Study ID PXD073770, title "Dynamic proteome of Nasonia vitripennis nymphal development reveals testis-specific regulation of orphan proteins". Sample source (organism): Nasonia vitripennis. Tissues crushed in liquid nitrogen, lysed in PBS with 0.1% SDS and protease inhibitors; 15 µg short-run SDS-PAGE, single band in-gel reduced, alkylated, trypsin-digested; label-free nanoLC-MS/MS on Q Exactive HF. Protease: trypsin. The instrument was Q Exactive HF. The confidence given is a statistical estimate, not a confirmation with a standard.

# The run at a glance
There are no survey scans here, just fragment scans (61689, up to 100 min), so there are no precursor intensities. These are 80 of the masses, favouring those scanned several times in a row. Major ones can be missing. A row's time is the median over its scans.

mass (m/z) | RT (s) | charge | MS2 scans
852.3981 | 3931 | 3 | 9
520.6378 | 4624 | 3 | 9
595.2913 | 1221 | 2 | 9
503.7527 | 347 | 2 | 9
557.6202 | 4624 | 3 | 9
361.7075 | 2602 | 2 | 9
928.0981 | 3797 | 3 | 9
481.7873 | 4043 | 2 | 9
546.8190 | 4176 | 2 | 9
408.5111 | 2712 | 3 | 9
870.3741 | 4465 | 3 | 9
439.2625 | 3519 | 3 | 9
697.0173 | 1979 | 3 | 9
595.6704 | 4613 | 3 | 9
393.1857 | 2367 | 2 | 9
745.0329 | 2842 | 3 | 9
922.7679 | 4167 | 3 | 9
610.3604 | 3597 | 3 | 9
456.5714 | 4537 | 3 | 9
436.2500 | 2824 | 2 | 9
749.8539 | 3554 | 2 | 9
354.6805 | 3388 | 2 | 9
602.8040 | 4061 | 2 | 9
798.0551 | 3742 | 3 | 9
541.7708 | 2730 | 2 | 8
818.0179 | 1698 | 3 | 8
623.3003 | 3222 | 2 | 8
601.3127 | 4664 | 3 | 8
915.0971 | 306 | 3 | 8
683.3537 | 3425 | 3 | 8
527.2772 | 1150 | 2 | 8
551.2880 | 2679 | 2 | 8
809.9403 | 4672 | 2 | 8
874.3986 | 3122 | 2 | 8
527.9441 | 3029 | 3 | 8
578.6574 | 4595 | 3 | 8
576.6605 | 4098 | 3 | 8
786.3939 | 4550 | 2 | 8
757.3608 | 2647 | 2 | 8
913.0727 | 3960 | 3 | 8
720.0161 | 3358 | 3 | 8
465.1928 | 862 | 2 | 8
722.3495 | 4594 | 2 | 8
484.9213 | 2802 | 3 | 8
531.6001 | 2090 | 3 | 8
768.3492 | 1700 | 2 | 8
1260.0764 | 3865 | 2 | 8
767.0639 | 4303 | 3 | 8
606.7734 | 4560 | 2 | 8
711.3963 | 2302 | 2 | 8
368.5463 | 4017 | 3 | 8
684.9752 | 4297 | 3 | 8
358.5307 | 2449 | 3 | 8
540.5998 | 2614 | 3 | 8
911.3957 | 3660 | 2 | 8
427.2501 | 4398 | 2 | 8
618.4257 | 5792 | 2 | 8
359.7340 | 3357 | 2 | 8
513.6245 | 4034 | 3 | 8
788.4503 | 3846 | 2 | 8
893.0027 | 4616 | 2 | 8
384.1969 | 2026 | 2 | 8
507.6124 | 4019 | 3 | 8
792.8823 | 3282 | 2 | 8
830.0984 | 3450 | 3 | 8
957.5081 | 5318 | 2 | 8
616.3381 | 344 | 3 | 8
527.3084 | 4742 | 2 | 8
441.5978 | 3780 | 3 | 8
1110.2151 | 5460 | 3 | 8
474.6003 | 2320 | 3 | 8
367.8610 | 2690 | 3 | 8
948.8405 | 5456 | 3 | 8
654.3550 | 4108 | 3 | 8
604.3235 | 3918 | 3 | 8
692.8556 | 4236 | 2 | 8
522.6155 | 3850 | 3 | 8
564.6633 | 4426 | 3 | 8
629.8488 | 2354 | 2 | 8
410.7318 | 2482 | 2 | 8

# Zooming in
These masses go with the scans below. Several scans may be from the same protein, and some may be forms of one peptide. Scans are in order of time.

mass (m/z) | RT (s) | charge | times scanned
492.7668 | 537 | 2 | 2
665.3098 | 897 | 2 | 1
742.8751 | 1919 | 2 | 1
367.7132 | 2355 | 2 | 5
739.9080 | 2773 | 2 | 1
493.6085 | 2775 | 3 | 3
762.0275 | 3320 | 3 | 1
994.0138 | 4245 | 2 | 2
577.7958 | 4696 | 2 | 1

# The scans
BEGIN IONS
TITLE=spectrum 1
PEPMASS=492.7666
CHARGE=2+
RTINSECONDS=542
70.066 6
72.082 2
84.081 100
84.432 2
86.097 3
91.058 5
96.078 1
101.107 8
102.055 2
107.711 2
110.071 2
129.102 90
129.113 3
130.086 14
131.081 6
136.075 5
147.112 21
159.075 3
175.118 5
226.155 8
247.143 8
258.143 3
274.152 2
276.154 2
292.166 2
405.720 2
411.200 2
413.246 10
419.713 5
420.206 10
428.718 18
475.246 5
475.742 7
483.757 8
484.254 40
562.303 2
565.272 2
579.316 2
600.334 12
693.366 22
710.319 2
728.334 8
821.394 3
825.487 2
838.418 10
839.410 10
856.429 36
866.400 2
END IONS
What each peak is: Imm-K-NH3 at 84.081 | a1 at 101.107 | Imm-E at 102.055 | y1-H2O at 129.102 | Imm-R at 129.113 | y1-NH3 at 130.086 | Imm-Y at 136.075 | y1 at 147.112 | y2-H2O at 258.143 | b2-H2O at 274.152 | y2 at 276.154 | b2 at 292.166 | b6-NH3++ at 411.200 | b6++ at 419.713 | y6-NH3++ at 420.206 | y6++ at 428.718 | precursor-H2O++ at 483.757 | precursor-NH3++ at 484.254 | b4 at 562.303 | y5 at 693.366 | b6-NH3 at 821.394 | b6 at 838.418 | y6-NH3 at 839.410 | y6 at 856.429
ID: KYNRFEK [0.99]
Protein: Small ribosomal subunit protein uS17 (100113518, A0A7M7HBH6)

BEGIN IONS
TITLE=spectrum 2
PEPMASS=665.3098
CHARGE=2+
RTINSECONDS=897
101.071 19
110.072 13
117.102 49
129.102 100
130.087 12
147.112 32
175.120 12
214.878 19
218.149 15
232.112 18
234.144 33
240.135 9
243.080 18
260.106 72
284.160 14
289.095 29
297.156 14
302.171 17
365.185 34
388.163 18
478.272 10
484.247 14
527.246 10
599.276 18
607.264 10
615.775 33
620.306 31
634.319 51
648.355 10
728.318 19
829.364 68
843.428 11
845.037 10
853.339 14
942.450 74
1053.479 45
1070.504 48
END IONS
What each peak is: Imm-Q at 101.071 | Imm-H at 110.072 | y1-H2O at 129.102 | y1-NH3 at 130.087 | y1 at 147.112 | y2 at 218.149 | a2 at 232.112 | b2 at 260.106 | internal-C(cam)Q at 289.095 | b3 at 388.163 | y4 at 484.247 | y9-NH3++ at 527.246 | y5 at 599.276 | y10-NH3++ at 607.264 | y10++ at 615.775 | y6 at 728.318 | y7 at 829.364 | y8 at 942.450 | y9-NH3 at 1053.479 | y9 at 1070.504
ID: VC(cam)QLTEDHEAK [0.99]
Protein: SPARC/Testican calcium-binding domain-containing protein (100120743, A0A7M7QVK5)

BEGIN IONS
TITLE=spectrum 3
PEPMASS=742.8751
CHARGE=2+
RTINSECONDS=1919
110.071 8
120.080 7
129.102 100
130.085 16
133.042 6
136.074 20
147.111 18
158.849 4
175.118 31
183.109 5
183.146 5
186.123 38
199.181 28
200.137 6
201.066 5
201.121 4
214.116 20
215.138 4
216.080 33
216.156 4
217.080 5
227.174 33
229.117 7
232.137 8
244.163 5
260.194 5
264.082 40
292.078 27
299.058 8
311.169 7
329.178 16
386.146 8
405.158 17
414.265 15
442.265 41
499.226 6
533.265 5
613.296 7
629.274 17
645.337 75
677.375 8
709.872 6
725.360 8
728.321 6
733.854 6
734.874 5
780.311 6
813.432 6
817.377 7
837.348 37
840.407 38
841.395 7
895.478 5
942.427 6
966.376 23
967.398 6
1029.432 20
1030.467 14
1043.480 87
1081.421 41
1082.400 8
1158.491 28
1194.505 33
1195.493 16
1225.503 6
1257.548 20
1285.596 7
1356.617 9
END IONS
What each peak is: y1-H2O at 129.102 | y1-NH3 at 130.085 | Imm-C(cam) at 133.042 | y1 at 147.111 | b2-NH3 at 183.109 | b2 at 200.137 | y2 at 260.194 | b3-H2O at 311.169 | b3 at 329.178 | internal-PC(cam)Q at 386.146 | a4 at 414.265 | b4 at 442.265 | internal-PC(cam)QL at 499.226 | y5 at 645.337 | precursor-H2O++ at 733.854 | y7 at 817.377 | b8 at 840.407 | y9 at 1043.480 | y11 at 1285.596 | y12 at 1356.617
ID: KAELPEGDPC(cam)QLK [0.99]
Protein: SPARC/Testican calcium-binding domain-containing protein (100120743, A0A7M7QVK5)

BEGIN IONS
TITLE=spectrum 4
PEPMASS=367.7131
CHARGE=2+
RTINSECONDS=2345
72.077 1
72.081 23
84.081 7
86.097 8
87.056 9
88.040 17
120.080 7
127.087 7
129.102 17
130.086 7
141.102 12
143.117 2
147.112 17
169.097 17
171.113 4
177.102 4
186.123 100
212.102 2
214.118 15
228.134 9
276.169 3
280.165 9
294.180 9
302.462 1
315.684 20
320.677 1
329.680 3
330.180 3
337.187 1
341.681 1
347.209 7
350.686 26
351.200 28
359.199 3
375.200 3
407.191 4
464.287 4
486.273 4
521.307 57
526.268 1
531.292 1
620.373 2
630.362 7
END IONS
What each peak is: Imm-V at 72.081 | Imm-K-NH3 at 84.081 | Imm-L/I at 86.097 | a1 at 87.056 | Imm-F at 120.080 | y1-H2O at 129.102 | y1-NH3 at 130.086 | internal-GL-CO at 143.117 | y1 at 147.112 | internal-GL at 171.113 | a2 at 186.123 | b2 at 214.118 | internal-GLG at 228.134 | y2-H2O at 276.169 | y2 at 294.180 | y3 at 351.200 | precursor-NH3++ at 359.199 | internal-GLGF at 375.200 | y4 at 464.287 | y5 at 521.307 | y6 at 620.373
ID: NVGLGFK [0.99]
Protein: Small ribosomal subunit protein uS17 (100113518, A0A7M7HBH6)

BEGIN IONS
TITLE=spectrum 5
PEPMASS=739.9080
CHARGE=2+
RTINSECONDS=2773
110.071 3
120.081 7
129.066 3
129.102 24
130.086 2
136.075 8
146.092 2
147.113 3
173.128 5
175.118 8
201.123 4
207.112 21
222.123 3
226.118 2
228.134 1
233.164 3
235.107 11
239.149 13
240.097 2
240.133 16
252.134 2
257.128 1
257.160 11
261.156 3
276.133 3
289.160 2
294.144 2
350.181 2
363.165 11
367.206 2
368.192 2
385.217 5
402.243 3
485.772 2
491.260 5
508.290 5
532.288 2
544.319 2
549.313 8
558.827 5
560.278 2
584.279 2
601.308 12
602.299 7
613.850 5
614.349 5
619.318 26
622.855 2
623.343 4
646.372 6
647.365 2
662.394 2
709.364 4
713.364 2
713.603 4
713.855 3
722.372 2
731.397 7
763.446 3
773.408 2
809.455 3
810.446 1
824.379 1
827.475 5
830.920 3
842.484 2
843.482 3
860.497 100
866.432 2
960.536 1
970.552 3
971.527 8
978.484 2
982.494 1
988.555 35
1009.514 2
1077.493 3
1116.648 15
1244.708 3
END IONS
What each peak is: Imm-F at 120.081 | y1 at 175.118 | a2 at 207.112 | internal-QP at 226.118 | internal-LN at 228.134 | internal-IF-CO at 233.164 | b2 at 235.107 | internal-QK at 257.160 | internal-IF at 261.156 | internal-FQ at 276.133 | y2 at 289.160 | b3 at 363.165 | y3-NH3 at 385.217 | y3 at 402.243 | y8-H2O++ at 485.772 | b4 at 491.260 | y4-NH3 at 532.288 | y4 at 549.313 | y9++ at 558.827 | b5-H2O at 601.308 | y10-H2O++ at 613.850 | y10-NH3++ at 614.349 | b5 at 619.318 | y10++ at 622.855 | y5 at 662.394 | precursor-NH3++ at 731.397 | y6 at 763.446 | y7-H2O at 842.484 | y7 at 860.497 | y8-H2O at 970.552 | y8-NH3 at 971.527 | y8 at 988.555 | y9 at 1116.648 | y10 at 1244.708
ID: SFQKQPTIFLNR [0.99]
Protein: Small ribosomal subunit protein uS17 (100113518, A0A7M7HBH6)

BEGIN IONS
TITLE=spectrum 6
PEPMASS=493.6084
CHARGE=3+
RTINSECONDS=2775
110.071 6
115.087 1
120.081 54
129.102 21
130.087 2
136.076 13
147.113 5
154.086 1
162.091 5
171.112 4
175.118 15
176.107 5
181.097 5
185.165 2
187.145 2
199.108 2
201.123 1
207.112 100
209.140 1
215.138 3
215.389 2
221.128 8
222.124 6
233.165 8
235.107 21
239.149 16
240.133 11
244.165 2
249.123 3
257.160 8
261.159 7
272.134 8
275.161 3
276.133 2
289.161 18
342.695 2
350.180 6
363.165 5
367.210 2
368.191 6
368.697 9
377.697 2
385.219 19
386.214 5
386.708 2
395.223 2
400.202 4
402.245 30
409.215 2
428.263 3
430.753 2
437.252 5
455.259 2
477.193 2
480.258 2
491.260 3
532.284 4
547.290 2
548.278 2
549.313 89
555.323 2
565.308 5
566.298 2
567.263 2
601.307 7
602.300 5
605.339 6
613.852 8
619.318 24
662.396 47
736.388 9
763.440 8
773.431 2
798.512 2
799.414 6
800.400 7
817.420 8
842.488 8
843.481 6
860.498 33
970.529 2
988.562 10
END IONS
The same neutral mass as scan 5, in a different charge state and at about the same time. The peaks in common include scan 5's y1, y2, y3, y4, y5, y6, y7 and y8.
What each peak is: Imm-F at 120.081 | internal-PT-CO at 171.112 | y1 at 175.118 | internal-PT-H2O at 181.097 | internal-TI-CO at 187.145 | internal-PT at 199.108 | a2 at 207.112 | internal-TI at 215.138 | internal-IF-CO at 233.165 | b2 at 235.107 | internal-QK at 257.160 | internal-IF at 261.159 | y2-NH3 at 272.134 | y4++ at 275.161 | internal-FQ at 276.133 | y2 at 289.161 | b6-NH3++ at 350.180 | b3 at 363.165 | y3-NH3 at 385.219 | y3 at 402.245 | b7++ at 409.215 | y7++ at 430.753 | internal-KQPT at 455.259 | b4 at 491.260 | y4-NH3 at 532.284 | y4 at 549.313 | b5-H2O at 601.307 | y10-H2O++ at 613.852 | b5 at 619.318 | y5 at 662.396 | y6 at 763.440 | b7-H2O at 799.414 | b7 at 817.420 | y7-H2O at 842.488 | y7 at 860.498 | y8 at 988.562
ID: SFQKQPTIFLNR [0.99]
Protein: Small ribosomal subunit protein uS17 (100113518, A0A7M7HBH6)

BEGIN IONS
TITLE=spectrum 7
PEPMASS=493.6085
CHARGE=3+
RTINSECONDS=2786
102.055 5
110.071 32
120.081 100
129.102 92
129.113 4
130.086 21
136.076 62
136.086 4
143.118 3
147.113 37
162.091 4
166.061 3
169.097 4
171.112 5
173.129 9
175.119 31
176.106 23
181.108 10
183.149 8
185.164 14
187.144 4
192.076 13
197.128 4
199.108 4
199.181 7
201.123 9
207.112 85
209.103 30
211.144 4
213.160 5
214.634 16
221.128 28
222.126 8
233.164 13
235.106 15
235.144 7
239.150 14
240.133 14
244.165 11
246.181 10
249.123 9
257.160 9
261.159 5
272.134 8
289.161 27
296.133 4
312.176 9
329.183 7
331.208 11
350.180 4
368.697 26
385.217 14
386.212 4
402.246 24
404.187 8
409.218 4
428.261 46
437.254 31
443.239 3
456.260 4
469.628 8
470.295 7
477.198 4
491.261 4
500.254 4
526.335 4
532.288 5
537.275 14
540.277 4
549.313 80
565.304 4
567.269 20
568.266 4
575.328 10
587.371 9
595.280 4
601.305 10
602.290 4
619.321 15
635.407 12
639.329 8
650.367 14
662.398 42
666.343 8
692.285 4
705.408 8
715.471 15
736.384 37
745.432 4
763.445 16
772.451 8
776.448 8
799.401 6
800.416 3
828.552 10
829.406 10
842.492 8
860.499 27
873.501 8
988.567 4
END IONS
Same precursor as scan 6 and at about the same time. Recurring here: that scan's b7++, y1, y2, y3, y4, y5, y6 and y7.
What each peak is: Imm-F at 120.081 | Imm-R at 129.113 | y1 at 175.119 | a2 at 207.112 | b2 at 235.106 | y2-NH3 at 272.134 | y2 at 289.161 | b6-NH3++ at 350.180 | y3-NH3 at 385.217 | y3 at 402.246 | b7++ at 409.218 | b4 at 491.261 | y4-NH3 at 532.288 | y4 at 549.313 | b5-H2O at 601.305 | b5-NH3 at 602.290 | b5 at 619.321 | y5 at 662.398 | y6-H2O at 745.432 | y6 at 763.445 | b7-H2O at 799.401 | y7-H2O at 842.492 | y7 at 860.499
ID: SFQKQPTIFLNR [0.99]
Protein: Small ribosomal subunit protein uS17 (100113518, A0A7M7HBH6)
Probably co-isolated: AHSIQIIKVEIVK (3+, m/z 493.31): y1 at 147.113 | b2 at 209.103 | y2 at 246.181 | b3 at 296.133 | b5 at 537.275 | y6 at 715.471 | y7 at 828.552

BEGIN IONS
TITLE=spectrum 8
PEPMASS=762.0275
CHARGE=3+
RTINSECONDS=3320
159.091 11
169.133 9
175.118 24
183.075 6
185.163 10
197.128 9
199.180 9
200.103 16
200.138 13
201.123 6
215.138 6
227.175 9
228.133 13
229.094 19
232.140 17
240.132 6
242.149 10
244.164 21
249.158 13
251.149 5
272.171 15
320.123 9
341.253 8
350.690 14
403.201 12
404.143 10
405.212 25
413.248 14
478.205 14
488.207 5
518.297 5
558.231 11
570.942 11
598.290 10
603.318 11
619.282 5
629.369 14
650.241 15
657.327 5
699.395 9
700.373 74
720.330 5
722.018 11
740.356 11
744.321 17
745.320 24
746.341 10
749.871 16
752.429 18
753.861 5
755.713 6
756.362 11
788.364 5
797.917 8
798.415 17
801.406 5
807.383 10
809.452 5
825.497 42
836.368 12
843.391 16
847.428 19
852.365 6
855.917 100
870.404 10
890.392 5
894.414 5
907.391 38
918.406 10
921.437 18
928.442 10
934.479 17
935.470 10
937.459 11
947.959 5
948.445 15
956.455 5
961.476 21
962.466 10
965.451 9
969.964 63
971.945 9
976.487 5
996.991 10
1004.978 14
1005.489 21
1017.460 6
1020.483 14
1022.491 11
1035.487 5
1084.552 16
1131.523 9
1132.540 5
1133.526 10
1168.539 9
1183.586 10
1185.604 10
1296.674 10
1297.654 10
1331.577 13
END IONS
What each peak is: y1 at 175.118 | internal-LGG at 228.133 | b3 at 229.094 | y7++ at 350.690 | y4 at 403.201 | y6 at 603.318 | y7 at 700.373 | precursor-NH3+++ at 756.362 | y8 at 847.428 | b9-H2O at 870.404 | y17++ at 921.437 | y9 at 934.479 | b19++ at 969.964 | y18++ at 971.945 | b10-H2O at 1017.460 | b10 at 1035.487 | b11-H2O at 1131.523
ID: GGNLTDDKSFNNSSFPSLGGNR [0.99]
Protein: Codanin-1 C-terminal domain-containing protein (100117310, A0A7M7LJ21)

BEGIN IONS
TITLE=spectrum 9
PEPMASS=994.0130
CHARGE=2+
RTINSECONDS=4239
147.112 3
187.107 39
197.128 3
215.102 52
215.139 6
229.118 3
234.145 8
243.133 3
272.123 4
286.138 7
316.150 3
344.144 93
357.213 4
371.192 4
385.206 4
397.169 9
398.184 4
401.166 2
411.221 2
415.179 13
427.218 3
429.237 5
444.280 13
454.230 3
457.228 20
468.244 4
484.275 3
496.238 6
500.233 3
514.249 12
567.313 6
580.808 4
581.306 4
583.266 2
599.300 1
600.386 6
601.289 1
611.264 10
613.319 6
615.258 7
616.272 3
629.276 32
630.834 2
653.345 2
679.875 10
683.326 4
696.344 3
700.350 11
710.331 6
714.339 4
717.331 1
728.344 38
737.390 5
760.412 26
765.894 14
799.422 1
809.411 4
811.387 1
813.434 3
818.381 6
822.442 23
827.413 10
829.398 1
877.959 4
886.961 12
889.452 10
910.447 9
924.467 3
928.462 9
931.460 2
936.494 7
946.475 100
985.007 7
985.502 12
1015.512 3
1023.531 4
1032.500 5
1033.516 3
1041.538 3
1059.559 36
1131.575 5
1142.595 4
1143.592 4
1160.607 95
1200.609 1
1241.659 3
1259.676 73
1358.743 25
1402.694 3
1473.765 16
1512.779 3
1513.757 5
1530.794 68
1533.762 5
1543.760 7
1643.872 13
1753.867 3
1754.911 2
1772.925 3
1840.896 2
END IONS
What each peak is: y1 at 147.112 | a2 at 187.107 | internal-TI-H2O at 197.128 | b2 at 215.102 | internal-TI at 215.139 | internal-VE at 229.118 | y2 at 234.145 | internal-EI at 243.133 | internal-GDV at 272.123 | internal-IGD at 286.138 | a3 at 316.150 | b3 at 344.144 | internal-GDVV at 371.192 | internal-IGDV at 385.206 | internal-EIGD at 415.179 | y4 at 444.280 | b4 at 457.228 | b5-H2O at 496.238 | b5 at 514.249 | y10++ at 580.808 | y10++ 13C at 581.306 | y5 at 600.386 | b6-H2O at 611.264 | b6 at 629.276 | y12++ at 679.875 | a7 at 700.350 | b7-H2O at 710.331 | b7 at 728.344 | y13++ at 737.390 | y6 at 760.412 | y14++ at 765.894 | a8 at 799.422 | y15-H2O++ at 813.434 | y15++ at 822.442 | b8 at 827.413 | y16-H2O++ at 877.959 | y16++ at 886.961 | y7 at 889.452 | b9-H2O at 910.447 | b9 at 928.462 | y17++ at 936.494 | y8 at 946.475 | precursor-H2O++ at 985.007 | precursor-NH3++ at 985.502 | b10-H2O at 1023.531 | b10 at 1041.538 | y9 at 1059.559 | y10-H2O at 1142.595 | y10-H2O 13C at 1143.592 | y10 at 1160.607 | y11-H2O at 1241.659 | y11 at 1259.676 | y12 at 1358.743 | y13 at 1473.765 | y14-H2O at 1512.779 | y14-NH3 at 1513.757 | y14 at 1530.794 | y15 at 1643.872 | b16 at 1753.867 | y16-H2O at 1754.911 | y16 at 1772.925 | b17 at 1840.896
ID: DVEIGDVVTIGEC(cam)RPLSK [0.99]
Protein: Small ribosomal subunit protein uS17 (100113518, A0A7M7HBH6)

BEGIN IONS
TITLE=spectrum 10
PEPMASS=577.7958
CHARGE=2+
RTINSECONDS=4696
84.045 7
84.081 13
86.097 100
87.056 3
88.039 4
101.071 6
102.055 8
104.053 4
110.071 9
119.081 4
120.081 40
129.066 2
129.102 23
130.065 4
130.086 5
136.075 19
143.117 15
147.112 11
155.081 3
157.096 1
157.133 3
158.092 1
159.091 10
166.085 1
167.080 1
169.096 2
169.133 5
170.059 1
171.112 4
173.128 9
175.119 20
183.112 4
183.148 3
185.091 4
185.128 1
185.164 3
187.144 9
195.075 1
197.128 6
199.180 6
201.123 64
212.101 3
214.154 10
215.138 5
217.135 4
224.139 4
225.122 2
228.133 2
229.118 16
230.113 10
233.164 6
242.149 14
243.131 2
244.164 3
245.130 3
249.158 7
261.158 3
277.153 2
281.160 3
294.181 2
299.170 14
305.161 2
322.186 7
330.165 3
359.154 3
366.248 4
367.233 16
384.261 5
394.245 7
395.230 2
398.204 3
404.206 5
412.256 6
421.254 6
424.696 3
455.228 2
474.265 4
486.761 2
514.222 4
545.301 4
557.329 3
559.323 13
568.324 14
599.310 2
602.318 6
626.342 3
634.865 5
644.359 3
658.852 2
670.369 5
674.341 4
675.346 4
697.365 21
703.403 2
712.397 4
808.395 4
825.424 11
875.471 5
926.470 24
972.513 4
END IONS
What each peak is: Imm-E-H2O at 84.045 | Imm-L/I at 86.097 | a1 at 88.039 | Imm-Q at 101.071 | Imm-E at 102.055 | Imm-F at 120.081 | y1-NH3 at 158.092 | y1 at 175.119 | internal-IT-CO at 187.144 | internal-IT-H2O at 197.128 | a2 at 201.123 | internal-TQ-H2O at 212.101 | internal-IT at 215.138 | b2 at 229.118 | internal-TQ at 230.113 | y2-NH3 at 305.161 | y2 at 322.186 | b3 at 330.165 | internal-TQE at 359.154 | y6-H2O++ at 404.206 | y3 at 421.254 | y7-NH3++ at 455.228 | y4 at 568.324 | y5 at 697.365 | y6-NH3 at 808.395 | y6 at 825.424 | y7 at 926.470
ID: DITQEFVFR [0.99]
Protein: Lysine-specific histone demethylase (A0A7M7M2F2)
Probably co-isolated: SIKLDSIPSIEAALDR (3+, m/z 576.66): y4 at 474.265 | y5 at 545.301 | b5 at 557.329 | b6 at 644.359 | y6 at 674.341

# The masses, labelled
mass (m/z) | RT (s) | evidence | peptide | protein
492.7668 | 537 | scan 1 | KYNRFEK | Small ribosomal subunit protein uS17 (A0A7M7HBH6)
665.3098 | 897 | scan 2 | VC(cam)QLTEDHEAK | SPARC/Testican calcium-binding domain-containing protein (A0A7M7QVK5)
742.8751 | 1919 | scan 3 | KAELPEGDPC(cam)QLK | SPARC/Testican calcium-binding domain-containing protein (A0A7M7QVK5)
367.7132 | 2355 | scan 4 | NVGLGFK | Small ribosomal subunit protein uS17 (A0A7M7HBH6)
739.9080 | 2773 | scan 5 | SFQKQPTIFLNR | Small ribosomal subunit protein uS17 (A0A7M7HBH6)
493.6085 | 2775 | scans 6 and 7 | SFQKQPTIFLNR | Small ribosomal subunit protein uS17 (A0A7M7HBH6)
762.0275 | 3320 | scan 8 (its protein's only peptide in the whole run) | GGNLTDDKSFNNSSFPSLGGNR | Codanin-1 C-terminal domain-containing protein (A0A7M7LJ21) (rests on one peptide)
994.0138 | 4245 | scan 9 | DVEIGDVVTIGEC(cam)RPLSK | Small ribosomal subunit protein uS17 (A0A7M7HBH6)
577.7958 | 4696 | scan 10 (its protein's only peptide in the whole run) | DITQEFVFR | Lysine-specific histone demethylase (A0A7M7M2F2) (rests on one peptide)

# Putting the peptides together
- Scans 1, 4, 5, 6, 7 and 9: 4 peptides of Small ribosomal subunit protein uS17 (100113518, A0A7M7HBH6). These scans cover residues 8-19, 35-41, 94-100 and 115-132 of its 154 residues.
- Scans 2 and 3: 2 peptides of SPARC/Testican calcium-binding domain-containing protein (100120743, A0A7M7QVK5). These scans cover residues 66-78 and 85-95 of its 297 residues.